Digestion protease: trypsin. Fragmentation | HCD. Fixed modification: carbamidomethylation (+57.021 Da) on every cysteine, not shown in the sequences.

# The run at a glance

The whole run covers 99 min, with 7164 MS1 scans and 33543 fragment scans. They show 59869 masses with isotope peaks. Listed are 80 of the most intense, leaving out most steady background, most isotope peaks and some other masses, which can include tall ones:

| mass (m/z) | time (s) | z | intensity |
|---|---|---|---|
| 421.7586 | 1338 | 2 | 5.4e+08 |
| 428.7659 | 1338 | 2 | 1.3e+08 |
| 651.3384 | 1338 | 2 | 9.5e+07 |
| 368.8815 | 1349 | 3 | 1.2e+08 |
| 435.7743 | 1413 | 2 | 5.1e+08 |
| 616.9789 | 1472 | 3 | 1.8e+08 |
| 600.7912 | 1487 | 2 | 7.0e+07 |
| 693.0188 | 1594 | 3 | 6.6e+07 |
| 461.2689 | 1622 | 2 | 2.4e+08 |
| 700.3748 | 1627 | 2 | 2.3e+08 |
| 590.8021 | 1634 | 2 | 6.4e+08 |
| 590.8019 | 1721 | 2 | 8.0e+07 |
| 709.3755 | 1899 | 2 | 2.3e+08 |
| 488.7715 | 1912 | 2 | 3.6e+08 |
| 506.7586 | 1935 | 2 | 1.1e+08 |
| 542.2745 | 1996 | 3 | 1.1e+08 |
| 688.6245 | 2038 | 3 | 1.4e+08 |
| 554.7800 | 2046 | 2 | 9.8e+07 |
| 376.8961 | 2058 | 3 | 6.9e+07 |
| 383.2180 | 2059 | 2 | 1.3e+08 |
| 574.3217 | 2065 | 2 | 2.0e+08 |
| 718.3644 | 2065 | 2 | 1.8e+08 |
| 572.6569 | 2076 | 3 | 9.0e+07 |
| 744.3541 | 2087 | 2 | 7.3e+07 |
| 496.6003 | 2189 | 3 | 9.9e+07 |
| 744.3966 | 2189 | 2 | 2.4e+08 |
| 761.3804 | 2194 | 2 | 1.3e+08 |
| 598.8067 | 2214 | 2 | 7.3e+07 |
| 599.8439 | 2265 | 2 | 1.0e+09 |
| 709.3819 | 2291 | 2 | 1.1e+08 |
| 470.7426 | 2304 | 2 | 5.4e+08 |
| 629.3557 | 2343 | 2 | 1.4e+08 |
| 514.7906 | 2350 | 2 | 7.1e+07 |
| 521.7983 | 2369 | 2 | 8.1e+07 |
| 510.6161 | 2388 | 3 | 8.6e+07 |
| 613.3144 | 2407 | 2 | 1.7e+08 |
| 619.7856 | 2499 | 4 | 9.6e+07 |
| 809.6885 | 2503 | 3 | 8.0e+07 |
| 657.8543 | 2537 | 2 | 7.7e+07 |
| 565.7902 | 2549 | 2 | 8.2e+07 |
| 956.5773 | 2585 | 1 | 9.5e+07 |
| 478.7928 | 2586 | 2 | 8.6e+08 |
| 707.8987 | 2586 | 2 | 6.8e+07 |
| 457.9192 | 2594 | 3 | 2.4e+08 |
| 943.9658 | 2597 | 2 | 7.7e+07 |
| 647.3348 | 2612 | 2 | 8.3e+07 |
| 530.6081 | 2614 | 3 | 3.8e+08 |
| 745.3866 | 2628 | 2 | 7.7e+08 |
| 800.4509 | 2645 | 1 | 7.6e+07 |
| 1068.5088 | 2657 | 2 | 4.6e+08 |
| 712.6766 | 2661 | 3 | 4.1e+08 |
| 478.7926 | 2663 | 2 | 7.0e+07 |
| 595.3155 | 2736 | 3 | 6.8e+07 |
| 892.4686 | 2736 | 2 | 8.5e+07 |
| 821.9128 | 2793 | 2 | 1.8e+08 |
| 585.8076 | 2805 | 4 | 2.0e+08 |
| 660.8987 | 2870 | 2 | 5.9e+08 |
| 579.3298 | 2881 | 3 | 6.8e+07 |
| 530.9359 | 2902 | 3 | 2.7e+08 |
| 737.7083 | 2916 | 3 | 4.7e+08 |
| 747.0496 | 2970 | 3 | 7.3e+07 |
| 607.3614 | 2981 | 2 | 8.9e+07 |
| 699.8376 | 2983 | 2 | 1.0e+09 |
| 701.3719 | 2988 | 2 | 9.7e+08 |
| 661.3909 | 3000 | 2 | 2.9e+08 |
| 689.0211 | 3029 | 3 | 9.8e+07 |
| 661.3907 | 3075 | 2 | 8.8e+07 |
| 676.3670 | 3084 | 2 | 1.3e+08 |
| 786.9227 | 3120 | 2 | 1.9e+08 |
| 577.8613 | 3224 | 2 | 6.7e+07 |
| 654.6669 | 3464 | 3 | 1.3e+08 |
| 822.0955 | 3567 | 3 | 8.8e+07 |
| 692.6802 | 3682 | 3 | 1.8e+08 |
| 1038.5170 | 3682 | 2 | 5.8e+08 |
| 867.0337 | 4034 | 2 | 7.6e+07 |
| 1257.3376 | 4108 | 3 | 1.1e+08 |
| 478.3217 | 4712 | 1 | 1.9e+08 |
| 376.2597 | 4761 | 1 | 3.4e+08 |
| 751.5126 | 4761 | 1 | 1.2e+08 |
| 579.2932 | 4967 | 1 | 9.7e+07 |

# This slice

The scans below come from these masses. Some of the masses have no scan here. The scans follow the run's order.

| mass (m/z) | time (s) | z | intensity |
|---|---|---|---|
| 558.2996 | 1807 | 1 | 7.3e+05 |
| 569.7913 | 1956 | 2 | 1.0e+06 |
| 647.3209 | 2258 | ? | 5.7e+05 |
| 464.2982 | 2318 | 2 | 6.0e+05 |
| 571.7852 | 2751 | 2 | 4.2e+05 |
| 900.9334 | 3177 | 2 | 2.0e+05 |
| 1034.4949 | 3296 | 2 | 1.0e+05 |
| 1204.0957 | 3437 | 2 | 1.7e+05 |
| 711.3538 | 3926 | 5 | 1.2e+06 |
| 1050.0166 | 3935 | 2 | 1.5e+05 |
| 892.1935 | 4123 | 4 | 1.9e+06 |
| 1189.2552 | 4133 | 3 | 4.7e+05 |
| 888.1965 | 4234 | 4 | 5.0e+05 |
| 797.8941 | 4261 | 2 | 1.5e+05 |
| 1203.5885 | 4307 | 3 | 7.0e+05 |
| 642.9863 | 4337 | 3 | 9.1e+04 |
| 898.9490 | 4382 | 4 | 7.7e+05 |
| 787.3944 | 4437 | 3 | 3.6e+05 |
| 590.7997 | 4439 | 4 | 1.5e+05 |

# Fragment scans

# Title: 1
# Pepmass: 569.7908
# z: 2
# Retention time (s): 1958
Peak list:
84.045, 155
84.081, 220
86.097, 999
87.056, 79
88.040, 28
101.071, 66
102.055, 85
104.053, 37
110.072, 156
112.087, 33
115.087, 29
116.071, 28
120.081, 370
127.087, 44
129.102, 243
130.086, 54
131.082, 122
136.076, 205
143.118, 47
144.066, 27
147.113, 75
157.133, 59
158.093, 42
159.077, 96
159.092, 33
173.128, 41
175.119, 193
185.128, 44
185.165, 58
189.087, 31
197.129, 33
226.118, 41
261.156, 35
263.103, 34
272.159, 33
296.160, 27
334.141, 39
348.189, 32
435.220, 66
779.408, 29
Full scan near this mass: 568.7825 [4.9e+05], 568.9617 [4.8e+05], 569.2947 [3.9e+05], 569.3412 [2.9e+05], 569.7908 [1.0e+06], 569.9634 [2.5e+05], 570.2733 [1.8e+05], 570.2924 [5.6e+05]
First choice: SAIADFVSSNK
Conf.: high
Explained peaks: 147.113 y1, 261.156 y2, 348.189 y3, 435.220 y4, 159.077 b2, 272.159 b3, 129.102 y1-H2O, 130.086 y1-NH3, 131.082 a2, 157.133 internal AI-CO, 185.128 internal AI, 263.103 internal DF, 334.141 internal ADF, 84.081 imm K-NH3, 86.097 imm L/I, 87.056 imm N, 88.040 imm D, 120.081 imm F

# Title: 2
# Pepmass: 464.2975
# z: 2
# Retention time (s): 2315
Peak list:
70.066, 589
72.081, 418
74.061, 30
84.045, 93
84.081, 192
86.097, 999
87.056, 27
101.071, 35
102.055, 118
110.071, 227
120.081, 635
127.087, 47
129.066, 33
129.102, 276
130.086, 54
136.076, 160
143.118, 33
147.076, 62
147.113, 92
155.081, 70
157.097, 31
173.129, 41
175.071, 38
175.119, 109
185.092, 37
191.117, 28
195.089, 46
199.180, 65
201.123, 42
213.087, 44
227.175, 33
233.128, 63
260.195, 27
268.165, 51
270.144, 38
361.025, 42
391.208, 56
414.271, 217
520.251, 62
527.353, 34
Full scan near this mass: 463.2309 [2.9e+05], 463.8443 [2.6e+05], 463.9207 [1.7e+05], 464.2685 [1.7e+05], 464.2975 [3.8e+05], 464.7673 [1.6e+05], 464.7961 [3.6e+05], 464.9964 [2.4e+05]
First choice: SSILIPGIK
Conf.: low
Could also be: SSLLIPGIK [low]
The sequence fits with Ile and with Leu.
Explained peaks for the first candidate: 147.113 y1, 260.195 y2, 414.271 y4, 527.353 y5, 175.071 b2, 129.102 y1-H2O, 130.086 y1-NH3, 270.144 b3-H2O, 147.076 a2, 127.087 internal PG-CO, 155.081 internal PG, 173.129 internal SI-CO, 199.180 internal IL-CO, 201.123 internal SI, 227.175 internal IL, 268.165 internal IPG, 70.066 imm P, 84.081 imm K-NH3, 86.097 imm L/I

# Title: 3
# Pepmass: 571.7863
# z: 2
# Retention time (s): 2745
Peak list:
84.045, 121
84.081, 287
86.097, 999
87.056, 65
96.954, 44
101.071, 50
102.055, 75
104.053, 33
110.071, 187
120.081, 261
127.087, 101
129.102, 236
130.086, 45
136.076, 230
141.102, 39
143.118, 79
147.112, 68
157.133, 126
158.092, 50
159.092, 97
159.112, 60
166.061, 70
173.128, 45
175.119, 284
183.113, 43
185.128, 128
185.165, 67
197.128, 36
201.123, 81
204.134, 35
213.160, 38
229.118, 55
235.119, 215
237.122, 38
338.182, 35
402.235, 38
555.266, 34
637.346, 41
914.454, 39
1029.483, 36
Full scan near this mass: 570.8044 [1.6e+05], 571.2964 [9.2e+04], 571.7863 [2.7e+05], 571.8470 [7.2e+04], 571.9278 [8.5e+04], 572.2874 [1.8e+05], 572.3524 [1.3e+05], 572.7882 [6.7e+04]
First choice: IDNYYWLR
Conf.: high
Explained peaks: 175.119 y1, 637.346 y4, 914.454 y6, 1029.483 y7, 229.118 b2, 158.092 y1-NH3, 201.123 a2, 86.097 imm L/I, 87.056 imm N, 136.076 imm Y, 159.092 imm W

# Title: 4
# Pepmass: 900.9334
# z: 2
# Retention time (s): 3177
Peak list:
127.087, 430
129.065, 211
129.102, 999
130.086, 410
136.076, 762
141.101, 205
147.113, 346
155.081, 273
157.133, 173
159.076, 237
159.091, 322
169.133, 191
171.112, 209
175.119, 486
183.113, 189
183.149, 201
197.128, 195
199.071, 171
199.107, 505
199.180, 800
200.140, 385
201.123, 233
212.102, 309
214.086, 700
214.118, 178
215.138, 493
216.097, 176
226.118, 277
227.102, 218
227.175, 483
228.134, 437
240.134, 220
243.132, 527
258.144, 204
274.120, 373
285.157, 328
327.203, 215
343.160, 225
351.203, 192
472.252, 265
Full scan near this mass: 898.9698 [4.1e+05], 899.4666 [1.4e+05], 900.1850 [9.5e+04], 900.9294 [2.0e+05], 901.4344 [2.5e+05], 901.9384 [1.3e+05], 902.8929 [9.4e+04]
First choice: unidentified

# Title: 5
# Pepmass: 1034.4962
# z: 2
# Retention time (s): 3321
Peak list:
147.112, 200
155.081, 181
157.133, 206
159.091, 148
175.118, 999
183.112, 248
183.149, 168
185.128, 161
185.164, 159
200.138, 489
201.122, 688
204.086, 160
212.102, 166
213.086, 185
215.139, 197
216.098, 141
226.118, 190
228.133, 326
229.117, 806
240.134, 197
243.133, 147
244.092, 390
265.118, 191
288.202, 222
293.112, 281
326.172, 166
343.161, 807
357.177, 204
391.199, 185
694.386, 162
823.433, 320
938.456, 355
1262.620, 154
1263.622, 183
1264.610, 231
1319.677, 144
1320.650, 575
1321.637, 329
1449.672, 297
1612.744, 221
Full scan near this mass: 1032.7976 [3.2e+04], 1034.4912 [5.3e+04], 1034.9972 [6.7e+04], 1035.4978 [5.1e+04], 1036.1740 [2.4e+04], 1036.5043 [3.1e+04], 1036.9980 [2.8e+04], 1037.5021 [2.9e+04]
First choice: VENLYEGPLDDQ[Deamidated]YATAIR
Conf.: high
Explained peaks: 175.118 y1, 288.202 y2, 694.386 y6, 823.433 y7, 938.456 y8, 1263.622 y11, 1320.650 y12, 1449.672 y13, 1612.744 y14, 229.117 b2, 343.161 b3, 201.122 a2, 155.081 internal GP, 157.133 internal AI-CO, 185.128 internal AI, 200.138 internal NL-CO, 216.098 internal EN-CO, 228.133 internal NL, 244.092 internal EN, 265.118 internal YE-CO, 293.112 internal YE, 326.172 internal PLD, 357.177 internal ENL, 391.199 internal NLY

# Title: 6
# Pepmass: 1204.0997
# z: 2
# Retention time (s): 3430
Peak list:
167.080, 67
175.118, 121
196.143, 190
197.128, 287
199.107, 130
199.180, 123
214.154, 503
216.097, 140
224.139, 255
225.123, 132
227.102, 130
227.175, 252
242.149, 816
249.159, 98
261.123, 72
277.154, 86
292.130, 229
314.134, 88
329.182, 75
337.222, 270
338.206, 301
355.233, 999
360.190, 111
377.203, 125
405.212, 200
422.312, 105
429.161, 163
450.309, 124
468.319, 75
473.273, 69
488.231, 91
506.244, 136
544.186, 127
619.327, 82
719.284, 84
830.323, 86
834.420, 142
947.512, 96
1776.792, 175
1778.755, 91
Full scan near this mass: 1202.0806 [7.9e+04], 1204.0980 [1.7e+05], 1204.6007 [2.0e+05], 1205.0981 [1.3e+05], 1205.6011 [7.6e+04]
First choice: QLLLYPESDDSAQLSQIETEK
Conf.: fairly high
Explained peaks: 377.203 y3, 506.244 y4, 619.327 y5, 834.420 y7, 947.512 y8, 1776.792 y16, 242.149 b2, 355.233 b3, 468.319 b4, 488.231 y4-H2O, 224.139 b2-H2O, 225.123 b2-NH3, 337.222 b3-H2O, 338.206 b3-NH3, 450.309 b4-H2O, 214.154 a2, 199.107 internal PE-CO, 199.180 internal LL-CO, 216.097 internal SQ, 227.102 internal PE, 227.175 internal LL, 249.159 internal LY-CO, 261.123 internal YP, 277.154 internal LY, 314.134 internal PES, 329.182 internal QLS, 429.161 internal PESD, 544.186 internal PESDD

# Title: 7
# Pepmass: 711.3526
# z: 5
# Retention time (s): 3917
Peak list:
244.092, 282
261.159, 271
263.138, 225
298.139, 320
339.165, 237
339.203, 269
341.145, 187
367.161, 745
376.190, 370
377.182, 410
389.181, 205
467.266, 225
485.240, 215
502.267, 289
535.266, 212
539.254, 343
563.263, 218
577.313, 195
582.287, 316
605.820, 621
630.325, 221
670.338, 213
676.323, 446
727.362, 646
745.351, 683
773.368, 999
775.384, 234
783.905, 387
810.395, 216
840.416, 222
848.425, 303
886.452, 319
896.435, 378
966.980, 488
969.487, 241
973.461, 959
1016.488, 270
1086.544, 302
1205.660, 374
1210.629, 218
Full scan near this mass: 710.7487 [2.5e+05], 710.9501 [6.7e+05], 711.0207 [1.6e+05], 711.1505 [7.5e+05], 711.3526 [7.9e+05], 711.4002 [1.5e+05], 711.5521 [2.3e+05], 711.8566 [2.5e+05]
First choice: KYPQLQDLDLFVSCVEIN[Deamidated]EGALMLPHYNSR selected as M+2
Conf.: low
Could also be: KYPQ[Deamidated]LQDLDLFVSCVEINEGALMLPHYNSR selected as M+2 [very low]; KYPQLQ[Deamidated]DLDLFVSCVEINEGALMLPHYNSR selected as M+2 [very low]
Explained peaks for the first candidate: 376.190 y3, 539.254 y4, 676.323 y5, 773.368 y6, 886.452 y7, 582.287 y15^3+, 969.487 b8-NH3, 339.203 internal PQL, 389.181 internal YPQ, 502.267 internal YPQL

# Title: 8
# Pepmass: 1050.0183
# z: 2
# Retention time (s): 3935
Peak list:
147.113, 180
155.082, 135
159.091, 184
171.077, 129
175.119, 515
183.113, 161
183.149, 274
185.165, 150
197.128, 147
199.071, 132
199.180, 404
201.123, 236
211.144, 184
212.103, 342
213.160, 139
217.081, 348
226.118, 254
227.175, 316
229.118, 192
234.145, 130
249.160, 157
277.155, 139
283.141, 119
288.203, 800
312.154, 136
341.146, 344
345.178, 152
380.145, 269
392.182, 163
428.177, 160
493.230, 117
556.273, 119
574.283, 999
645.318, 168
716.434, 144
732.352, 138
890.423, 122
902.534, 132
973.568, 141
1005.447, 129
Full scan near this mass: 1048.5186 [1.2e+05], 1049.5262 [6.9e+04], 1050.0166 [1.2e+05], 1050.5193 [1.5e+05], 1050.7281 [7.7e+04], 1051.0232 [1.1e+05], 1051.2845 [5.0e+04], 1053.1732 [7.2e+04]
First choice: ILSEYLDLFDASSAPNESK
Conf.: fairly high
Explained peaks: 147.113 y1, 234.145 y2, 574.283 y5, 645.318 y6, 732.352 y7, 890.423 y9, 1005.447 y10, 227.175 b2, 345.178 y3-H2O, 556.273 y5-H2O, 199.180 a2, 283.141 internal APN, 341.146 internal PNE, 380.145 internal SEY, 392.182 internal YLD, 428.177 internal PNES, 493.230 internal LSEY

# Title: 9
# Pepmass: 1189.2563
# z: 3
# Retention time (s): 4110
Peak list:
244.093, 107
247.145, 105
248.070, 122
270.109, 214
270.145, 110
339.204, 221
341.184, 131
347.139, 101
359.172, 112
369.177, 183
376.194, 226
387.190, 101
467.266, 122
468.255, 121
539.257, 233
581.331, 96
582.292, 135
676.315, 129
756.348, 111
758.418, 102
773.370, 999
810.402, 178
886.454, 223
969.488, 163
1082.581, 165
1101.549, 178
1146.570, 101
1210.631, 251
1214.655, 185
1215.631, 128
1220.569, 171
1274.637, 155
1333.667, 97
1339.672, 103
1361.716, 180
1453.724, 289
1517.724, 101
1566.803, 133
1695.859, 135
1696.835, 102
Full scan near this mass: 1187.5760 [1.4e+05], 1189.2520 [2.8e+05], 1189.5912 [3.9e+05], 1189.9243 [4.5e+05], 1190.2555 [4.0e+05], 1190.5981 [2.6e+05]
First choice: KYPQLQDLDLFVSCVEINEGALM[Oxidation]LPHYNSR
Conf.: fairly high
Explained peaks: 376.194 y3, 539.257 y4, 676.315 y5, 773.370 y6, 387.190 y6^2+, 886.454 y7, 1146.570 y9, 1274.637 y11, 1517.724 y13, 758.418 b6, 1101.549 b9, 1214.655 b10, 1361.716 b11, 359.172 y3-NH3, 756.348 y6-NH3, 969.488 y8-CH4SO, 1082.581 y9-CH4SO, 1210.631 y11-CH4SO, 1339.672 y12-CH4SO, 1453.724 y13-CH4SO, 1566.803 y14-CH4SO, 244.093 internal QD, 247.145 internal FV, 248.070 internal SC, 339.204 internal PQL, 347.139 internal VSC, 467.266 internal PQLQ, 582.292 internal PQLQD

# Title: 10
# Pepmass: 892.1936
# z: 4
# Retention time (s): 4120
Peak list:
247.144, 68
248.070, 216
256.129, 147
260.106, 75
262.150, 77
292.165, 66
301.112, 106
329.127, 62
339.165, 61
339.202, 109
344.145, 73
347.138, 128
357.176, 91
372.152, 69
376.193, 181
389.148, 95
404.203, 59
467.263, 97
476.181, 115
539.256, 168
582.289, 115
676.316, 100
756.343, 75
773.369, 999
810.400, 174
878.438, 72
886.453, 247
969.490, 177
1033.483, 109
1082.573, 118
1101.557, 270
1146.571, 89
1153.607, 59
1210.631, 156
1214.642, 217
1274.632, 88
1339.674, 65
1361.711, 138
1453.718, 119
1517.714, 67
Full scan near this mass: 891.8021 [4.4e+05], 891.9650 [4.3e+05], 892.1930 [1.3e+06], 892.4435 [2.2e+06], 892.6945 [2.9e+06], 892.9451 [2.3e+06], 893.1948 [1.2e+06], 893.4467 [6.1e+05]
The same neutral mass as scan 9, at another charge and at about the same time. Shared peaks include scan 9's y3, y4, y5, y6, y7, y9, y11 and y13.
First choice: KYPQLQDLDLFVSCVEINEGALM[Oxidation]LPHYNSR
Conf.: fairly high
Explained peaks: 262.150 y2, 376.193 y3, 539.256 y4, 676.316 y5, 773.369 y6, 886.453 y7, 1033.483 y8, 1146.571 y9, 1274.632 y11, 1517.714 y13, 292.165 b2, 1101.557 b9, 1214.642 b10, 1361.711 b11, 756.343 y6-NH3, 969.490 y8-CH4SO, 1082.573 y9-CH4SO, 1153.607 y10-CH4SO, 1210.631 y11-CH4SO, 1339.674 y12-CH4SO, 1453.718 y13-CH4SO, 247.144 internal FV, 248.070 internal SC, 260.106 internal CV, 301.112 internal NEG, 329.127 internal VSC-H2O, 339.202 internal PQL, 344.145 internal DLD, 347.138 internal VSC, 357.176 internal LQD, 372.152 internal NEGA, 389.148 internal CVE, 467.263 internal PQLQ, 476.181 internal SCVE, 582.289 internal PQLQD

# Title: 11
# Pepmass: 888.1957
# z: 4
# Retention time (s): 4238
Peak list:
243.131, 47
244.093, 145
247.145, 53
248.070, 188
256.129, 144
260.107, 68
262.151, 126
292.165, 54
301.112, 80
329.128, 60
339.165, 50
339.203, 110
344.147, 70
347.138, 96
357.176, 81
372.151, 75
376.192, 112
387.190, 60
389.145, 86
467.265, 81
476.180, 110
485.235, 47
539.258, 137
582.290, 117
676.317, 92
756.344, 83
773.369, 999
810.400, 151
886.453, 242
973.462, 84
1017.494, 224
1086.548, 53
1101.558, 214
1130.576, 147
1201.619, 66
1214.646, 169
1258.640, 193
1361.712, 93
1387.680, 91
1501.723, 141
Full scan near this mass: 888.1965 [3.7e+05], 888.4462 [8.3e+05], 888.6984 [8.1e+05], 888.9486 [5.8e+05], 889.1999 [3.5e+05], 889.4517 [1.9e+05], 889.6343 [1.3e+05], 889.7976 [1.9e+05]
Against scan 10, this peptide measures about 15.99 Da lighter. Shared peaks include scan 10's b10, b11, y2, y3, y4, y5, y6 and y7. Moved by the same mass: scan 10's y8 to 1017.494, y9 to 1130.576, y11 to 1258.640, y13 to 1501.723.
First choice: KYPQLQDLDLFVSCVEINEGALMLPHYNSR
Conf.: high
Explained peaks: 262.151 y2, 376.192 y3, 539.258 y4, 676.317 y5, 773.369 y6, 387.190 y6^2+, 886.453 y7, 1017.494 y8, 1130.576 y9, 1201.619 y10, 1258.640 y11, 1387.680 y12, 1501.723 y13, 292.165 b2, 1101.558 b9, 1214.646 b10, 1361.712 b11, 756.344 y6-NH3, 244.093 internal QD, 247.145 internal FV, 248.070 internal SC, 260.107 internal CV, 301.112 internal NEG, 329.128 internal VSC-H2O, 339.203 internal PQL, 344.147 internal DLD, 347.138 internal VSC, 357.176 internal LQD, 372.151 internal NEGA, 467.265 internal PQLQ, 476.180 internal SCVE, 485.235 internal QLQD, 582.290 internal PQLQD

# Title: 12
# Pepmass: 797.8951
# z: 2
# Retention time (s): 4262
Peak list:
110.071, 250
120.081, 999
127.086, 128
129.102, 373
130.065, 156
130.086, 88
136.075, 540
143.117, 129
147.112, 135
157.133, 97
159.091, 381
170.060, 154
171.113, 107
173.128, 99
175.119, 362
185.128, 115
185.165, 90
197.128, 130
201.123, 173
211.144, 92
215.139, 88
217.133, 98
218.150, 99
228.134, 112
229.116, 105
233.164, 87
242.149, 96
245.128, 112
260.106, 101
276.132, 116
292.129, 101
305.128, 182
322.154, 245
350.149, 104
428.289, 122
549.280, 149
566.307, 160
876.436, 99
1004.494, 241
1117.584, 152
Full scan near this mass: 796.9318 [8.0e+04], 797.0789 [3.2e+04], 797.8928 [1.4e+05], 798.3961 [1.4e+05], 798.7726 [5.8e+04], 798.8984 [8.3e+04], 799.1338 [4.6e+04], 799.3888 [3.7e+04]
First choice: WYQLGAFYPFFR
Conf.: high
Explained peaks: 175.119 y1, 566.307 y4, 876.436 y6, 1004.494 y8, 1117.584 y9, 350.149 b2, 549.280 y4-NH3, 322.154 a2, 143.117 internal LG-CO, 171.113 internal LG, 217.133 internal PF-CO, 242.149 internal QL, 245.128 internal PF, 276.132 internal GAF, 292.129 internal YQ, 120.081 imm F, 136.075 imm Y, 159.091 imm W

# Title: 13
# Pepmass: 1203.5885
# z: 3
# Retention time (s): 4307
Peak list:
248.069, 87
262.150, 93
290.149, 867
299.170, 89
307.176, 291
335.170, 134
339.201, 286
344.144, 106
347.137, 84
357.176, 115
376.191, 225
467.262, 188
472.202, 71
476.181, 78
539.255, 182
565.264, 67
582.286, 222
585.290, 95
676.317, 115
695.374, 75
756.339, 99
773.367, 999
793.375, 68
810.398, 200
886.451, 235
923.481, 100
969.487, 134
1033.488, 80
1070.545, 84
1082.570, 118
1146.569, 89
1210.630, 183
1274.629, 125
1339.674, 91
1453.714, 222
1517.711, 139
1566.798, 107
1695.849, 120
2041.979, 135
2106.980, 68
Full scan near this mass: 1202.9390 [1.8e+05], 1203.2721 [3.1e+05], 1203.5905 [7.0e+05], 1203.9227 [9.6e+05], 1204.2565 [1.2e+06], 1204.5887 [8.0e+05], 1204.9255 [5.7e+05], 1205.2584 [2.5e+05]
First choice: K[Carbamyl]YPQLQDLDLFVSCVEINEGALM[Oxidation]LPHYNSR
Conf.: very low
Could also be: [Carbamyl]-KYPQLQDLDLFVSCVEINEGALM[Oxidation]LPHYNSR [very low]
Too few site-determining ions to place the modification firmly.
Explained peaks for the first candidate: 262.150 y2, 376.191 y3, 539.255 y4, 676.317 y5, 773.367 y6, 886.451 y7, 1033.488 y8, 1146.569 y9, 1274.629 y11, 1517.711 y13, 335.170 b2, 756.339 y6-NH3, 969.487 y8-CH4SO, 1082.570 y9-CH4SO, 1210.630 y11-CH4SO, 1339.674 y12-CH4SO, 1453.714 y13-CH4SO, 1566.798 y14-CH4SO, 1695.849 y15-CH4SO, 2041.979 y18-CH4SO, 307.176 a2, 248.069 internal SC, 339.201 internal PQL, 344.144 internal DLD, 347.137 internal VSC, 357.176 internal LQD, 467.262 internal PQLQ, 472.202 internal QDLD, 476.181 internal SCVE, 582.286 internal PQLQD, 695.374 internal PQLQDL

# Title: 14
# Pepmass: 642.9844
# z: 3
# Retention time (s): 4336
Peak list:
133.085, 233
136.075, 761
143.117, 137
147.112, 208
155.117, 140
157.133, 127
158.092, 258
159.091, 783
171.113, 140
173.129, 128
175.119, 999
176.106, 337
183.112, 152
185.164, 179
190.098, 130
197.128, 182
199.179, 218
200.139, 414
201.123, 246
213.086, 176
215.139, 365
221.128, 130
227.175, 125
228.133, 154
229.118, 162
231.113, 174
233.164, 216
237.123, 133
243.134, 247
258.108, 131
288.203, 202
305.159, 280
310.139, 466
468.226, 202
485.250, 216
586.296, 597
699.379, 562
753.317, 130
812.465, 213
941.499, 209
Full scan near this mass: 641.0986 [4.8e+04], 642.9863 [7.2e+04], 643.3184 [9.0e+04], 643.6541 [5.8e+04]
First choice: FTNPPDWQEILTYFR
Conf.: fairly high
Explained peaks: 175.119 y1, 485.250 y3, 243.134 y3^2+, 586.296 y4, 699.379 y5, 812.465 y6, 941.499 y7, 158.092 y1-NH3, 305.159 y2-NH3, 468.226 y3-NH3, 231.113 b2-H2O, 221.128 a2, 197.128 internal LT-H2O, 199.179 internal IL-CO, 213.086 internal PD, 215.139 internal LT, 227.175 internal IL, 258.108 internal QE, 310.139 internal PPD, 753.317 internal PPDWQE, 136.075 imm Y, 159.091 imm W

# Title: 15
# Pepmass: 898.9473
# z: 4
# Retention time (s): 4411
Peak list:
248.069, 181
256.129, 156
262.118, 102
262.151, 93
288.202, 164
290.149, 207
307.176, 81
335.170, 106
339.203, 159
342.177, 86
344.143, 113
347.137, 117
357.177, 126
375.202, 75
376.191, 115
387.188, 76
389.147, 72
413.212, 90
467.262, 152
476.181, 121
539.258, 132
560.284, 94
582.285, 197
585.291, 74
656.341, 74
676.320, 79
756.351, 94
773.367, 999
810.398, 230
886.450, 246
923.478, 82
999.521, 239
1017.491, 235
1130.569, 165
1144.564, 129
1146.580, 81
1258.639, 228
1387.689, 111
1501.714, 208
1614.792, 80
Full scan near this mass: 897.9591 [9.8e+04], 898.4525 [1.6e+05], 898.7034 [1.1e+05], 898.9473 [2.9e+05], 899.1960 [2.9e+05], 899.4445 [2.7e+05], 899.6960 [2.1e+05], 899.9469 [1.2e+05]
Against scan 11, this peptide measures about 43.01 Da heavier. Shared peaks include scan 11's y6, y6^2+, y7, y8, y9, y11, y12 and y13. Moved by the same mass: scan 11's b2 to 335.170, b9 to 1144.564.
First choice: [Carbamyl]-KYPQLQDLDLFVSCVEINEGALMLPHYNSR
Conf.: low
Could also be: K[Carbamyl]YPQLQDLDLFVSCVEINEGALMLPHYNSR [very low]
Too few site-determining ions to place the modification firmly.
Explained peaks for the first candidate: 262.151 y2, 376.191 y3, 539.258 y4, 676.320 y5, 773.367 y6, 387.188 y6^2+, 886.450 y7, 1017.491 y8, 1130.569 y9, 1258.639 y11, 1387.689 y12, 1501.714 y13, 1614.792 y14, 335.170 b2, 560.284 b4, 1144.564 b9, 756.351 y6-NH3, 656.341 b5-NH3, 307.176 a2, 248.069 internal SC, 339.203 internal PQL, 344.143 internal DLD, 347.137 internal VSC, 357.177 internal LQD, 389.147 internal CVE, 467.262 internal PQLQ, 476.181 internal SCVE, 582.285 internal PQLQD

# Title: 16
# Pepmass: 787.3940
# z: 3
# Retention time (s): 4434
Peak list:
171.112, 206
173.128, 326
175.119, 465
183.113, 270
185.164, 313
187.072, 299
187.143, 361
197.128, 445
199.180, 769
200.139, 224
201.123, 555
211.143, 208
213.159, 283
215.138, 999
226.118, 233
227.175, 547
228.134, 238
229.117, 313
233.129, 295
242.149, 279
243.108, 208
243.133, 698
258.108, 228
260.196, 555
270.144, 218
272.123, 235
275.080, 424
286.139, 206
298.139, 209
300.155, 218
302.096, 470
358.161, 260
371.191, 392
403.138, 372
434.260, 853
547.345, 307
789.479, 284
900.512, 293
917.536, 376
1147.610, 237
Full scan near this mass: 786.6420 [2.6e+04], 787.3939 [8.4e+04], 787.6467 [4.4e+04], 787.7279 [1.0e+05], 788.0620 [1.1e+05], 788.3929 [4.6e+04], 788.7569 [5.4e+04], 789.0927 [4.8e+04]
First choice: LEDGELDGVCNQLQELISSLK
Conf.: fairly high
Explained peaks: 260.196 y2, 434.260 y4, 547.345 y5, 789.479 y7, 917.536 y8, 243.133 b2, 358.161 b3, 900.512 y8-NH3, 215.138 a2, 272.123 internal DGV, 286.139 internal LDG, 300.155 internal GEL, 302.096 internal EDG, 371.191 internal LQE, 403.138 internal CNQ

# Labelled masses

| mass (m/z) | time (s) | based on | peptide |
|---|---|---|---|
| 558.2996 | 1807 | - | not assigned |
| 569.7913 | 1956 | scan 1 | SAIADFVSSNK |
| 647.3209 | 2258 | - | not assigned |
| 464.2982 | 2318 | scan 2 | SSILIPGIK (I or L uncertain) |
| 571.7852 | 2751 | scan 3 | IDNYYWLR |
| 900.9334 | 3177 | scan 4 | not assigned |
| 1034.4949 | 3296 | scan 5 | VENLYEGPLDDQ[Deamidated]YATAIR |
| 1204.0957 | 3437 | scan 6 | QLLLYPESDDSAQLSQIETEK |
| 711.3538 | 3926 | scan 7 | KYPQLQDLDLFVSCVEIN[Deamidated]EGALMLPHYNSR selected as M+2 (only a guess) |
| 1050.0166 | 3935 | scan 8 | ILSEYLDLFDASSAPNESK |
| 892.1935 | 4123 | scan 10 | KYPQLQDLDLFVSCVEINEGALM[Oxidation]LPHYNSR |
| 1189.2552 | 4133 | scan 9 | KYPQLQDLDLFVSCVEINEGALM[Oxidation]LPHYNSR |
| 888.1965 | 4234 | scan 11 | KYPQLQDLDLFVSCVEINEGALMLPHYNSR |
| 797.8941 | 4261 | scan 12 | WYQLGAFYPFFR |
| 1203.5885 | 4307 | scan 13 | K[Carbamyl]YPQLQDLDLFVSCVEINEGALM[Oxidation]LPHYNSR (only a guess) |
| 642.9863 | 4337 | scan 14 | FTNPPDWQEILTYFR |
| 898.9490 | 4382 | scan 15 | [Carbamyl]-KYPQLQDLDLFVSCVEINEGALMLPHYNSR (site uncertain) |
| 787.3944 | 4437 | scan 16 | LEDGELDGVCNQLQELISSLK |
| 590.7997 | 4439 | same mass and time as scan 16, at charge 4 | LEDGELDGVCNQLQELISSLK |